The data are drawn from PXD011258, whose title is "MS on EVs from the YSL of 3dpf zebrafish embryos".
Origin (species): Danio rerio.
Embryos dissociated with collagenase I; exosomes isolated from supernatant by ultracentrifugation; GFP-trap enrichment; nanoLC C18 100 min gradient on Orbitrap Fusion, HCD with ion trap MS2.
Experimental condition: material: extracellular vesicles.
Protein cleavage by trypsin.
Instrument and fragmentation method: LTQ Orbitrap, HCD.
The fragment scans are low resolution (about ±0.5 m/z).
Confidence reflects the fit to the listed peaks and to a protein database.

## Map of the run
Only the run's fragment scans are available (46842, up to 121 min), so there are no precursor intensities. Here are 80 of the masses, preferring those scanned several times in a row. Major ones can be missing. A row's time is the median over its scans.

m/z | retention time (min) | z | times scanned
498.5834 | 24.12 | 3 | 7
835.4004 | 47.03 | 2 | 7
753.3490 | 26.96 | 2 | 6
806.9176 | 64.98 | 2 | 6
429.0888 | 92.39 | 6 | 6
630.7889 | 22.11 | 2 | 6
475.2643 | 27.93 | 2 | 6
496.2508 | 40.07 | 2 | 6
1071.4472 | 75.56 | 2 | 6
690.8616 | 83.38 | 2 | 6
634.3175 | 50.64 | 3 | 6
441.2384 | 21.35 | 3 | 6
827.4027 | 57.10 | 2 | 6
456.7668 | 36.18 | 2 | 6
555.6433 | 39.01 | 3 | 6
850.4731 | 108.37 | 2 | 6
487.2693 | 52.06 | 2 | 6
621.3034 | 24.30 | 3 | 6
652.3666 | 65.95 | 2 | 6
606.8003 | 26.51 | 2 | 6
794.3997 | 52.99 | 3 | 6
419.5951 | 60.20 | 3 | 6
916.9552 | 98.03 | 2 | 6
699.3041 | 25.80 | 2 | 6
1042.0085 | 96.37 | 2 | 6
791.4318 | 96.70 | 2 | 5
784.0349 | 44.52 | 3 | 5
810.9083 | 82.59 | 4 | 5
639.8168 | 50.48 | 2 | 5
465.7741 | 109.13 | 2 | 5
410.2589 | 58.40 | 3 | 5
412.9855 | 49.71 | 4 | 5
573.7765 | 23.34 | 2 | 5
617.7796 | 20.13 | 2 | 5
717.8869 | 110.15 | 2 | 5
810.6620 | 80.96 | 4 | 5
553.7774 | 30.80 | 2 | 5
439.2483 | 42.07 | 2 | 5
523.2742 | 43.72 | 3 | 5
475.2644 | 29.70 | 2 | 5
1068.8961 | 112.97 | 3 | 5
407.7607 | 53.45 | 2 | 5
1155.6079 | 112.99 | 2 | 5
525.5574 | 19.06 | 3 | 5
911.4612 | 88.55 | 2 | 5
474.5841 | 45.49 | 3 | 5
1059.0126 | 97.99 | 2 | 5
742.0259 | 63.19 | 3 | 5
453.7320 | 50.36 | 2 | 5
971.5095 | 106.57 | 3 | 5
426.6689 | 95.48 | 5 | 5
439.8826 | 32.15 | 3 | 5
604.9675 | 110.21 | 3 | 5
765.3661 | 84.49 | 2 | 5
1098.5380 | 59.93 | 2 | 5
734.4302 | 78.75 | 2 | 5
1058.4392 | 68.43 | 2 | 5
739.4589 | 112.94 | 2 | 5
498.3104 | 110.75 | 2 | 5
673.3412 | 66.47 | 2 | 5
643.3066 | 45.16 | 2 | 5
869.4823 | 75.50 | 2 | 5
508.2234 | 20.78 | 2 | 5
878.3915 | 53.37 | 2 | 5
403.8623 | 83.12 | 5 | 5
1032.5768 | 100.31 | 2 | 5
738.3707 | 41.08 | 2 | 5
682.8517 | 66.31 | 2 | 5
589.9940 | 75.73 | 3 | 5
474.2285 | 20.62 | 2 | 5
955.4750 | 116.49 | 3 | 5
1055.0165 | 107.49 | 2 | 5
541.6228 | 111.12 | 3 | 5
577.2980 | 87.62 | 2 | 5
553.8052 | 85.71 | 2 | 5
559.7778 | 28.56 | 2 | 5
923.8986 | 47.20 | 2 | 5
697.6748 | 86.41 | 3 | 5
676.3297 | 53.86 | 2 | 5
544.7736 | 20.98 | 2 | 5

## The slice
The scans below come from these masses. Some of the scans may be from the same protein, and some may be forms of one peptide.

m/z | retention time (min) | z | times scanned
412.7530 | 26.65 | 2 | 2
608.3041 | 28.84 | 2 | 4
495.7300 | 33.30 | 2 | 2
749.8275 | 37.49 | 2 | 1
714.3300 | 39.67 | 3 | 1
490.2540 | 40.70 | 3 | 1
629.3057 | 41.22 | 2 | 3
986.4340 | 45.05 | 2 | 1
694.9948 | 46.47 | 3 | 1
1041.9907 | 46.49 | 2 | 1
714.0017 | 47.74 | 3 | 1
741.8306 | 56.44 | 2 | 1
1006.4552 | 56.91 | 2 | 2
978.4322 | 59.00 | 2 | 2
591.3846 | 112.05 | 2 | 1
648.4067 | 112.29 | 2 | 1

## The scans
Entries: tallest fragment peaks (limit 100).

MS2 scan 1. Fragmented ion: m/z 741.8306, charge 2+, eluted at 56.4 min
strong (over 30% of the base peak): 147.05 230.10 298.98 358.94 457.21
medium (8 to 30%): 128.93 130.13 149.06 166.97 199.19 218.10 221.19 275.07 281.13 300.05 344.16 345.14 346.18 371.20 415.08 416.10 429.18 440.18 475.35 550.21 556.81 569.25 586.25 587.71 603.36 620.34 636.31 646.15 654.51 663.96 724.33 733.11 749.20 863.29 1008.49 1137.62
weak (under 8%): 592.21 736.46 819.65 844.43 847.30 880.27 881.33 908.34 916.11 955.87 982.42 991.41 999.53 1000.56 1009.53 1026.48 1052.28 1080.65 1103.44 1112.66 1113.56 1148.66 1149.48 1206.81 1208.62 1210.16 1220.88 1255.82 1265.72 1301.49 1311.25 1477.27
Candidate peptides:
* TQNIYEMQEAGAQ | 0.99
Ion assignments: y1 147.05, y2 218.10, b2 230.10, y3 275.07, b3 344.16, y4 346.18, a4 429.18, b4-NH3 440.18, b4 457.21, y5 475.35, y6-NH3 586.25, a5 592.21, y6 or b5-NH3 603.36, b5 620.34, p-H2O²⁺ 733.11, b6 749.20, y8 863.29, b7 880.27, b8-NH3 991.41, b8 1008.49, b8 isotope 1009.53, y9 1026.48, b10 1208.62, b11 1265.72

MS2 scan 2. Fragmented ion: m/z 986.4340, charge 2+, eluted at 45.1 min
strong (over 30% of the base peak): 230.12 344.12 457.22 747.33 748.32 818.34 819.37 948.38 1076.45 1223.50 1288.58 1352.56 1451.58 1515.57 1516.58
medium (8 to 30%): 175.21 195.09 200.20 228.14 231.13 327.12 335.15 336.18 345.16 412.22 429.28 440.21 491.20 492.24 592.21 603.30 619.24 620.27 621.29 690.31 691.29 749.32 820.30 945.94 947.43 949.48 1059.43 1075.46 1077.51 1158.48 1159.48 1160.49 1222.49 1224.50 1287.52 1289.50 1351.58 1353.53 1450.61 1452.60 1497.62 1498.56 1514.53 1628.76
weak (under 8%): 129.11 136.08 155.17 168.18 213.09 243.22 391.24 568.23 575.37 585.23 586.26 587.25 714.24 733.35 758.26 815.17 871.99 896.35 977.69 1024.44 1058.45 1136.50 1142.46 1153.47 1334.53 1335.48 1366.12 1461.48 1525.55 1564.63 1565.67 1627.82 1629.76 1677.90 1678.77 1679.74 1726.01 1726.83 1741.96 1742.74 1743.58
Against scan 1, the neutral mass is about 489.21 Da heavier. Recurring here: that scan's b2, b3, b4 and b6. Moved by the same mass: scan 1's y8 to 1352.56 (y12 here), y9 to 1515.57 (y13 here).
Candidate peptides:
* TQNIYEM[Oxidation]QEAGAQ[Deamidated]GVC[Carbamidomethyl]R | 0.75
Ion assignments: Y immonium 136.08, y1 175.21, b2-NH3 213.09, b2 230.12, b3-NH3 327.12, y2 335.15, b3 344.12, a4 429.28, b4-NH3 440.21, b4 457.22, y4 491.20, a5 592.21, b5-NH3 603.30, y5 or b5 620.27, y6 691.29, y7 748.32, b6 749.32, y13²⁺ 758.26, y8 819.37, y8 isotope 820.30, y15²⁺ 871.99, b7 896.35, y9 948.38, y9 isotope 949.48, b8 1024.44, y10-H2O 1058.45, y10-NH3 1059.43, y10 1076.45, y10 isotope 1077.51, b9-NH3 1136.50, b9 1153.47, y11 1223.50, y12 1352.56, y12 isotope 1353.53, y13-H2O 1497.62, y13 1515.57, y13 isotope 1516.58, y14 1628.76, y14 isotope 1629.76, y15 1742.74, y15 isotope 1743.58

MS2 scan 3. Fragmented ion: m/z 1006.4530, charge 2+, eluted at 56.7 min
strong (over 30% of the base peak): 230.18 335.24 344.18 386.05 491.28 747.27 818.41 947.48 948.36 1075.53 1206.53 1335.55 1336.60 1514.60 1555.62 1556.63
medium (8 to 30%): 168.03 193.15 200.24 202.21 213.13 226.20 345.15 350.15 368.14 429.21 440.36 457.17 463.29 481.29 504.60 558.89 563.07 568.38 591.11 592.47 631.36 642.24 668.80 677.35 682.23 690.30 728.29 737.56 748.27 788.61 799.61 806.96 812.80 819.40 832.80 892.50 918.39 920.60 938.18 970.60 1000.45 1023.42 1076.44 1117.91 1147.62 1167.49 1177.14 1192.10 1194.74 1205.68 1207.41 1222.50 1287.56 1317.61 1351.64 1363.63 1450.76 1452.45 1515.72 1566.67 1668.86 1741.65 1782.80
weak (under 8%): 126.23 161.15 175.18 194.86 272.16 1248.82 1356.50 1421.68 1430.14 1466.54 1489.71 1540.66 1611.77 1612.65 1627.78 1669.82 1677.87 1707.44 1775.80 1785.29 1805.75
Candidate peptides: no peptide assigned

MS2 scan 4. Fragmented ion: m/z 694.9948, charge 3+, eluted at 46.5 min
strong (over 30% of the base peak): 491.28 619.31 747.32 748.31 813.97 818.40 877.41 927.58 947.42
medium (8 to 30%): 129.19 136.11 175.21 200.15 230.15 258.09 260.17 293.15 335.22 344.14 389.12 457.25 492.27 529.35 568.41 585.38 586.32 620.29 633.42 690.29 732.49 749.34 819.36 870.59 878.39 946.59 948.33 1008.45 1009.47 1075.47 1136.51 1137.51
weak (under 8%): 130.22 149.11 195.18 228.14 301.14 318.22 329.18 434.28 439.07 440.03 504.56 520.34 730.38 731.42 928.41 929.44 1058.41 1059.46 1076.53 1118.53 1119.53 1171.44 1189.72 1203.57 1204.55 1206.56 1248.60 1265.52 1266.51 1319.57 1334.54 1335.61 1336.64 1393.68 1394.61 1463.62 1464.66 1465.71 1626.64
Against scan 1, the neutral mass is about 600.32 Da heavier. Shifted by that mass: scan 1's y1 to 747.32 (y7 here), y2 to 818.40 (y8 here), y5 to 1075.47 (y10 here).
Candidate peptides:
* KTQNIYEMQEAGAQGVC[Carbamidomethyl]R | 0.99
Ion assignments: Y immonium 136.11, y1 175.21, b2 230.15, b5²⁺ 293.15, y2 335.22, y3 434.28, y4 491.28, y4 isotope 492.27, y10-H2O²⁺ 529.35, b5 585.38, b5 isotope 586.32, y5 619.31, y5 isotope 620.29, b10²⁺ 633.42, y6 690.29, y7 747.32, y8 818.40, y8 isotope 819.36, b7 877.41, b7 isotope 878.39, y16²⁺ 927.58, y9-H2O 929.44, y9 947.42, y9 isotope 948.33, b8 1008.45, b8 isotope 1009.47, y10-NH3 1058.41, y10-NH3 isotope 1059.46, y10 1075.47, y10 isotope 1076.53, b9-H2O 1118.53, b9-NH3 1119.53, b9 1136.51, b9 isotope 1137.51, y11 1206.56, b10-NH3 1248.60, b10 1265.52, b10 isotope 1266.51, b11-NH3 1319.57, b11 1336.64, b12 1393.68, b13 1464.66, b13 isotope 1465.71

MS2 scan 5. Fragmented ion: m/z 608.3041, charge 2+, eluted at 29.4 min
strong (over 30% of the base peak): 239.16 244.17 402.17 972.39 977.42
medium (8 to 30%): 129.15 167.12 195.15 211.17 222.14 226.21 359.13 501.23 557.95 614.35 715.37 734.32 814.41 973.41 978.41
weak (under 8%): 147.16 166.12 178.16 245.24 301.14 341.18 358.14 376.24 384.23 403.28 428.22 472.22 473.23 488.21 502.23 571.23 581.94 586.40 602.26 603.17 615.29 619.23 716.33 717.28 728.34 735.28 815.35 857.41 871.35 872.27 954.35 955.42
Candidate peptides:
* THYVINEDPK | 0.99
Ion assignments: y1-H2O 129.15, y1 147.16, a2 211.17, y2-H2O 226.21, b2 239.16, y2 244.17, y3-H2O 341.18, y3 359.13, b3-H2O 384.23, b3 402.17, b3 isotope 403.28, y4 488.21, b4 501.23, b4 isotope 502.23, y9²⁺ 557.95, a5 586.40, y5 602.26, y5 isotope 603.17, b5 614.35, b5 isotope 615.29, y6 715.37, y6 isotope 716.33, b6 728.34, y7 814.41, y7 isotope 815.35, b7 857.41, b8-H2O 954.35, b8-NH3 955.42, b8 972.39, b8 isotope 973.41, y8 977.42, y8 isotope 978.41

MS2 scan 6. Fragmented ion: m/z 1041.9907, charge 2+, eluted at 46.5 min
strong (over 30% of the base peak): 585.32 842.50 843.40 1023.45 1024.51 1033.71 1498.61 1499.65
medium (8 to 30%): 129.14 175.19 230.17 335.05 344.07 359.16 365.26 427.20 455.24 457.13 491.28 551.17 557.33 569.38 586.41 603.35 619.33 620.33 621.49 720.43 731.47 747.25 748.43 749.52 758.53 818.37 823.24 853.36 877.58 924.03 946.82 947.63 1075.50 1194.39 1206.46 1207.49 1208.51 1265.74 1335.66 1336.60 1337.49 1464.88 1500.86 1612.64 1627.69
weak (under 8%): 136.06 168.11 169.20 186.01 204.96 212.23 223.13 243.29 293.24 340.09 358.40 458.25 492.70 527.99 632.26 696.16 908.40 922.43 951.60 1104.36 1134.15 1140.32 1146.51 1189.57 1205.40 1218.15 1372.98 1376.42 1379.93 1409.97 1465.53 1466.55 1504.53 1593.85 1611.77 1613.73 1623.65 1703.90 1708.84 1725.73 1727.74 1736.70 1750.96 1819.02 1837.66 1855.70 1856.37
The same neutral mass as scan 4, in a different charge state and at about the same time. Recurring here: that scan's y1, y2, y4, y5, y7, y8, y10 and y11.
Candidate peptides:
* KTQNIYEMQEAGAQGVC[Carbamidomethyl]R | 0.99
Ion assignments: Y immonium 136.06, y1 175.19, b2-H2O 212.23, b2 230.17, y2 335.05, b3-H2O 340.09, b4-NH3 455.24, y4 491.28, a5 557.33, b5 585.32, b5 isotope 586.41, y5 619.33, a6 720.43, b6-NH3 731.47, y7 747.25, b6 748.43, y8 818.37, b7 877.58, y10 1075.50, y11-NH3 1189.57, y11 1206.46, y11 isotope 1207.49, y12 1335.66, y13 1498.61, y14-H2O 1593.85, y14 1611.77, y15-NH3 1708.84, y15 1725.73

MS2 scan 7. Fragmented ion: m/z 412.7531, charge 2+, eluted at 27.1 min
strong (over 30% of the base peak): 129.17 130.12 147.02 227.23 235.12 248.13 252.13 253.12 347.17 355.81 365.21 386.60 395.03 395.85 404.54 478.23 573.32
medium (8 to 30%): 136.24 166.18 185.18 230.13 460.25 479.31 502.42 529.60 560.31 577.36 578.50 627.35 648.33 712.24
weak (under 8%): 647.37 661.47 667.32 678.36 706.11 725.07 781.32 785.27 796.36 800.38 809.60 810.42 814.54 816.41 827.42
Candidate peptides:
* NHIIVTK | 0.99
Ion assignments: y1 147.02, y2-H2O 230.13, b2-NH3 235.12, y2 248.13, b2 252.13, y3 347.17, y6²⁺ 355.81, b3 365.21, y4 460.25, b4 478.23, b5-NH3 560.31, y5 573.32, b5 577.36, b6 678.36

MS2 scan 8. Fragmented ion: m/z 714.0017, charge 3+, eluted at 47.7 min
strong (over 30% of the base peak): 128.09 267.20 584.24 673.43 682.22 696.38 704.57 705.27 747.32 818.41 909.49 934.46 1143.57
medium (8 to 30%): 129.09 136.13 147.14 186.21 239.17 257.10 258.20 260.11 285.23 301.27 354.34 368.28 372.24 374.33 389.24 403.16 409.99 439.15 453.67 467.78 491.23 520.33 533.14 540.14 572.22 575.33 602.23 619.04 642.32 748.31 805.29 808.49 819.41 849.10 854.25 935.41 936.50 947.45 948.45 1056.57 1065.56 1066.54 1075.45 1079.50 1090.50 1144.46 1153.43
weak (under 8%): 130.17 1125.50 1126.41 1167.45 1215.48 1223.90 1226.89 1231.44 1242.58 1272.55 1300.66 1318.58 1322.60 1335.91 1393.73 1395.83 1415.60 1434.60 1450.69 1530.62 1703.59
Compared with scan 6, this peptide measures about 57.02 Da heavier. Shared peaks include that scan's y4, y7, y8 and y10. Moved by the same mass: scan 6's b5 to 642.32, b6 to 805.29, b7 to 934.46.
Candidate peptides:
* K[Carbamidomethyl]TQNIYEMQEAGAQGVC[Carbamidomethyl]R | 0.50
* [Carbamidomethyl]-KTQNIYEMQEAGAQGVC[Carbamidomethyl]R | 0.20
The doubt is over which residue is modified.
Ion assignments under the best match: Y immonium 136.13, y7²⁺ 374.33, b6²⁺ 403.16, y8²⁺ 409.99, b7²⁺ 467.78, y4 491.23, b8²⁺ 533.14, y5-NH3 602.23, b5 642.32, y7 747.32, y7 isotope 748.31, b6 805.29, y8 818.41, y8 isotope 819.41, b15²⁺ or y15-H2O²⁺ 854.25, b7 934.46, b7 isotope 935.41, y9 947.45, y9 isotope 948.45, b8 1065.56, b8 isotope 1066.54, y10 1075.45, b10 1322.60, b11 1393.73, b12 1450.69

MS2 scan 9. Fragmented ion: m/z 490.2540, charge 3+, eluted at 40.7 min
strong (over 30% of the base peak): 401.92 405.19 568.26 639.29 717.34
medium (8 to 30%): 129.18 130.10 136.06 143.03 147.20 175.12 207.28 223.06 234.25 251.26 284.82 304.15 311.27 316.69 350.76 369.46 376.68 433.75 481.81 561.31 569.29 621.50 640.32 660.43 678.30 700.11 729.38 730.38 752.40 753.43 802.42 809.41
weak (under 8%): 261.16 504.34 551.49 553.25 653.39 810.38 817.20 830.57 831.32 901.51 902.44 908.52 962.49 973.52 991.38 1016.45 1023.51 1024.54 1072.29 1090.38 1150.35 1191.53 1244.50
Candidate peptides:
* IM[Oxidation]K[Carbamidomethyl]DVGLAYTER | 0.65
* IM[Oxidation]KD[Carbamidomethyl]VGLAYTER | 0.05
The doubt is over which residue is modified.
Ion assignments under the best match: Y immonium 136.06, y1 175.12, b2 261.16, y4²⁺ 284.82, y2 304.15, y6²⁺ 376.68, y3 405.19, b4 561.31, y4 568.26, y4 isotope 569.29, y5 639.29, y5 isotope 640.32, b5 660.43, y11²⁺ 678.30, b6 717.34, y6 752.40, y7 809.41, y7 isotope 810.38, b7 830.57, b8 901.51, b8 isotope 902.44, y8 908.52, y9 1023.51, y9 isotope 1024.54

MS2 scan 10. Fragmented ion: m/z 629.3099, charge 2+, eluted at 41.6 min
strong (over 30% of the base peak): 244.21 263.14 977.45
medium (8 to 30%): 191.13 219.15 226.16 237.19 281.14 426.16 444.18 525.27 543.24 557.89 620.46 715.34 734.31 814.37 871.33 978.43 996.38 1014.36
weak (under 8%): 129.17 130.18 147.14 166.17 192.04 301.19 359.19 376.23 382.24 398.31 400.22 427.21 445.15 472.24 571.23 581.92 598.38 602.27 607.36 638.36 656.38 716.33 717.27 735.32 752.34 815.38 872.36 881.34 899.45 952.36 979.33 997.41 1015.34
Against scan 5, the neutral mass is about 42.01 Da heavier. The peaks in common include scan 5's y1, y2, y3, y5, y6, y7, y8 and y9²⁺. Moved by the same mass: that scan's b2 to 281.14, b3 to 444.18, b4 to 543.24, b5 to 656.38, b7 to 899.45.
Candidate peptides:
* [Acetyl]-THYVINEDPK | 0.85
Ion assignments: y1-H2O 129.17, y1 147.14, y2-H2O 226.16, y2 244.21, b2-H2O 263.14, b2 281.14, y3 359.19, b3-H2O 426.16, b3-H2O isotope 427.21, b3 444.18, b3 isotope 445.15, b4-H2O 525.27, b4 543.24, y9²⁺ 557.89, y5 602.27, p-H2O²⁺ 620.46, b5-H2O 638.36, b5 656.38, y6 715.34, y6 isotope 716.33, b6-H2O 752.34, y7 814.37, y7 isotope 815.38, b7-H2O 881.34, b7 899.45, y8 977.45, y8 isotope 978.43, b8-H2O 996.38, b8 1014.36, b8 isotope 1015.34

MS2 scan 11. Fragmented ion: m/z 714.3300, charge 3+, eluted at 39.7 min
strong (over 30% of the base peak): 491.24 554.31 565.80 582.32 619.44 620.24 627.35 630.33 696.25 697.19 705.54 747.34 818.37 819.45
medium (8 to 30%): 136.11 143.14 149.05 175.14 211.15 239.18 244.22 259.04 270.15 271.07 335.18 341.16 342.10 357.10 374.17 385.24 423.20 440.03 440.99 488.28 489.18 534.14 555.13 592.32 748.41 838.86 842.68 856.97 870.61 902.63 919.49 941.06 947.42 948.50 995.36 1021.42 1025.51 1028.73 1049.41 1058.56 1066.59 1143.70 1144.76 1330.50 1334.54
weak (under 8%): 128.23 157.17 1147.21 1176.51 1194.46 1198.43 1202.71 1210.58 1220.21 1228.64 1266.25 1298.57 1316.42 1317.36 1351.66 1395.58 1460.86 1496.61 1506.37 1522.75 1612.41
Candidate peptides:
* [Acetyl]-KTQNIYEM[Oxidation]QEAGAQGVC[Carbamidomethyl]R | 0.45
Ion assignments: Y immonium 136.11, a1 143.14, y1-H2O 157.17, y1 175.14, a2 244.22, y2 335.18, y7²⁺ 374.17, y4 491.24, y5 619.44, b5 627.35, y7 747.34, y7 isotope 748.41, y8 818.37, y8 isotope 819.45, b7 919.49, y9 947.42, y9 isotope 948.50, b8-NH3 1049.41, b8 1066.59, b9-H2O 1176.51, b9 1194.46, y12-NH3 1334.54, y12 1351.66, y13-H2O 1496.61, b13 1522.75

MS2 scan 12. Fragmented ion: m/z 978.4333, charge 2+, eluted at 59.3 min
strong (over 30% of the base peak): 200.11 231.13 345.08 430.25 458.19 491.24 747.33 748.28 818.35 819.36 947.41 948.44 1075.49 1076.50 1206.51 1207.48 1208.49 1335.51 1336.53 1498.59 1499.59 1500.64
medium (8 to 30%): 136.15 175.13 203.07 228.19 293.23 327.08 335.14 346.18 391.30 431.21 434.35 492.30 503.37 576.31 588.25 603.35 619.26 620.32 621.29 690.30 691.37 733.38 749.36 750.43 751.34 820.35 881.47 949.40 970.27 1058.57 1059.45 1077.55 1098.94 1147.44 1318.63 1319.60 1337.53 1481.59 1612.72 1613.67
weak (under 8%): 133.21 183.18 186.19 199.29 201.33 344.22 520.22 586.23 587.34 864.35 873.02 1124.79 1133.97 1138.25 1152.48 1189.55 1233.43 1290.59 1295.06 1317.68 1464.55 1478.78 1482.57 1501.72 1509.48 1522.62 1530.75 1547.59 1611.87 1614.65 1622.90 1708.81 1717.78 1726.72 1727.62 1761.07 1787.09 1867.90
Compared with scan 4, this peptide measures about 127.11 Da lighter. Shared peaks include scan 4's y4, y5, y6, y7, y8, y9, y10 and y11. Shifted by that mass: scan 4's b5 to 458.19 (b4 here), b8 to 881.47 (b7 here).
Candidate peptides:
* TQ[Deamidated]NIYEMQEAGAQGVC[Carbamidomethyl]R | 0.95
Ion assignments: Y immonium 136.15, y1 175.13, a2 203.07, b2 231.13, b3-H2O 327.08, y2 335.14, b3 345.08, y3 434.35, b4 458.19, y4 491.24, y4 isotope 492.30, b5-H2O 603.35, y5 619.26, y5 isotope 620.32, b5 621.29, y6 690.30, b6-NH3 733.38, y7 747.33, y7 isotope 748.28, y8 818.35, y8 isotope 819.36, b7-NH3 864.35, b7 881.47, y9 947.41, y9 isotope 948.44, y10 1075.49, y11-NH3 1189.55, y11 1206.51, y12-H2O 1317.68, b12-H2O 1319.60, y12 1335.51, y12 isotope 1336.53, y13-NH3 1481.59, y13-NH3 isotope 1482.57, y13 1498.59, b14 1522.62, y15-NH3 1708.81

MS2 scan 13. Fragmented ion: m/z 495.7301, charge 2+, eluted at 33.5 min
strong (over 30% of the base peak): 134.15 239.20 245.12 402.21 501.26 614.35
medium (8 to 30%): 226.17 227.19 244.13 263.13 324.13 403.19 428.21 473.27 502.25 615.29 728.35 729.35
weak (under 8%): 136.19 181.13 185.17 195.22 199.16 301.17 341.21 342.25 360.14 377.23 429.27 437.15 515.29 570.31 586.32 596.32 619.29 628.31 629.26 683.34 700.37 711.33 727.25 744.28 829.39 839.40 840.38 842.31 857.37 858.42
Relative to scan 5, this peptide measures about 225.15 Da lighter. Recurring here: scan 5's b2, b3, b4, b5, b6 and b7. Shifted by that mass: scan 5's y3 to 134.15 (y1 here), y4 to 263.13 (y2 here), y5 to 377.23 (y3 here).
Candidate peptides:
* THYVINED | 0.99
Ion assignments: y1 134.15, Y immonium 136.19, b2 239.20, y2-H2O 245.12, y2 263.13, y3-NH3 360.14, y3 377.23, b3 402.21, b3 isotope 403.19, a4 or y4-NH3 473.27, b4 501.26, b4 isotope 502.25, a5 586.32, b5-H2O 596.32, b5 614.35, b5 isotope 615.29, a6 700.37, b6-NH3 711.33, b6 728.35, b6 isotope 729.35, b7-H2O 839.40, b7-NH3 840.38, b7 857.37, b7 isotope 858.42

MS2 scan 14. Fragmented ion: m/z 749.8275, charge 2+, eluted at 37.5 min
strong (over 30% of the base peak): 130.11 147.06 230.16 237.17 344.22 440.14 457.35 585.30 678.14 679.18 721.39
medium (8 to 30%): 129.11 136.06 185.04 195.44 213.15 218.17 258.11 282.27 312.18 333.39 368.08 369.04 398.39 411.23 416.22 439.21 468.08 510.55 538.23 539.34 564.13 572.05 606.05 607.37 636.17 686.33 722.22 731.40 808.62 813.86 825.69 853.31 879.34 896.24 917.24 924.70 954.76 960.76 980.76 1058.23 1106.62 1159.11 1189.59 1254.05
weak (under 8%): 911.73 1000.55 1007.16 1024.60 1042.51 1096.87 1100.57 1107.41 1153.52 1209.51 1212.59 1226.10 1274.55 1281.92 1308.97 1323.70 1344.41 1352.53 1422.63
Against scan 1, the neutral mass is about 15.99 Da heavier. Shared peaks include that scan's b2, b3, b4, y1 and y2. Shifted by that mass: that scan's y8 to 879.34, y9 to 1042.51.
Candidate peptides:
* TQNIYEM[Oxidation]QEAGAQ | 0.99
Ion assignments: y1-H2O 129.11, y1-NH3 130.11, Y immonium 136.06, y1 147.06, b2-NH3 213.15, y2 218.17, b2 230.16, y3-NH3 258.11, b3 344.22, b4-H2O 439.21, b4 457.35, a6 721.39, b6-H2O 731.40, y8 879.34, y9 1042.51, b9 1153.52, b12 1352.53

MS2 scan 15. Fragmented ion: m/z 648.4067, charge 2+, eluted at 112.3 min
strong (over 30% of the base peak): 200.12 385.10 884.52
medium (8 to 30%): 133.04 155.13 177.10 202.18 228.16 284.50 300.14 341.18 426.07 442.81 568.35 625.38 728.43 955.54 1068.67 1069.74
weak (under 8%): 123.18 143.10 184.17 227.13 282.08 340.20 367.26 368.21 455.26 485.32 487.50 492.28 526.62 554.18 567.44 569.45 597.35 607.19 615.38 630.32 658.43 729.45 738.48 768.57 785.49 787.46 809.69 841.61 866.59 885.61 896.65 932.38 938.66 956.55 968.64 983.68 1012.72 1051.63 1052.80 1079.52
Candidate peptides:
* [Carbamidomethyl]-GILNILQLNLK | 0.70
Ion assignments: a2 200.12, b2 228.16, b3 341.18, b4 455.26, b5 568.35, b5 isotope 569.45, y5-H2O 597.35, y5 615.38, y6 728.43, y6 isotope 729.45, y7 841.61, y8 955.54, y8 isotope 956.55, y9-NH3 1051.63, y9-NH3 isotope 1052.80, y9 1068.67, y9 isotope 1069.74

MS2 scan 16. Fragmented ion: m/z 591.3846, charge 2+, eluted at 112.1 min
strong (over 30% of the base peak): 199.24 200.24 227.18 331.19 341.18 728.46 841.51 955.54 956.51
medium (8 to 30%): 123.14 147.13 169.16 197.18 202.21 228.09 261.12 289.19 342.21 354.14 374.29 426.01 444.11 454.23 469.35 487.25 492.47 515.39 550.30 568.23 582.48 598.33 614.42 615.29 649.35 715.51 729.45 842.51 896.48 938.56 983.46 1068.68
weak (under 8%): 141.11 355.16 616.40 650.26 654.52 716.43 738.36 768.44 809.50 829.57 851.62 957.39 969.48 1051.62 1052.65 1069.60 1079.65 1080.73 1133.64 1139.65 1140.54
Candidate peptides:
* ILNILQLNLK | 0.99
Ion assignments: y1 147.13, a2 199.24, b2 227.18, b3 341.18, y3 374.29, b4 454.23, y4-H2O 469.35, y4 487.25, b5-NH3 550.30, p-H2O²⁺ 582.48, y5-NH3 598.33, y5 615.29, y5 isotope 616.40, y6 728.46, y6 isotope 729.45, y7 841.51, y7 isotope 842.51, y8-NH3 938.56, y8 955.54, y8 isotope 956.51, y9-NH3 1051.62, y9-NH3 isotope 1052.65, y9 1068.68, y9 isotope 1069.60

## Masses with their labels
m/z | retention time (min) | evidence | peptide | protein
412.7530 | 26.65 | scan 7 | NHIIVTK | vtg1
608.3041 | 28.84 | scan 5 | THYVINEDPK | vtg1
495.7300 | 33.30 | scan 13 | THYVINED | vtg1
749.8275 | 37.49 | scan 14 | TQNIYEM[Oxidation]QEAGAQ | vtg1
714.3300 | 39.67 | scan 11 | [Acetyl]-KTQNIYEM[Oxidation]QEAGAQGVC[Carbamidomethyl]R (only a guess) | vtg1, if the peptide is right
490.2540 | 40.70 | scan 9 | IM[Oxidation]K[Carbamidomethyl]DVGLAYTER (uncertain) | vtg1, if the peptide is right
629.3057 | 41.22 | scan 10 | [Acetyl]-THYVINEDPK | vtg1
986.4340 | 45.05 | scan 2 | TQNIYEM[Oxidation]QEAGAQ[Deamidated]GVC[Carbamidomethyl]R (uncertain) | vtg1, if the peptide is right
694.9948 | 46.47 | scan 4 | KTQNIYEMQEAGAQGVC[Carbamidomethyl]R | vtg1
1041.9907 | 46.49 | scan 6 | KTQNIYEMQEAGAQGVC[Carbamidomethyl]R | vtg1
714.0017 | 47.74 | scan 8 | K[Carbamidomethyl]TQNIYEMQEAGAQGVC[Carbamidomethyl]R (uncertain) | vtg1, if the peptide is right
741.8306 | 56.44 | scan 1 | TQNIYEMQEAGAQ | vtg1
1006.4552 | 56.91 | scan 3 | no label | -
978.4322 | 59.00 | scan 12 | TQ[Deamidated]NIYEMQEAGAQGVC[Carbamidomethyl]R | vtg1
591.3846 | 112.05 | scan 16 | ILNILQLNLK | vtg1
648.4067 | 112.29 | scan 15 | [Carbamidomethyl]-GILNILQLNLK (uncertain) | vtg1, if the peptide is right

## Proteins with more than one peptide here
- Scans 1, 4, 5, 6, 7, 10, 12, 13, 14 and 16: 7 peptides of Vitellogenin 1 (vtg1, Q1LWN2). These scans cover residues 136-173 and 175-181 of its 1362 residues. Scans 2, 8, 9, 11 and 15 may belong here too.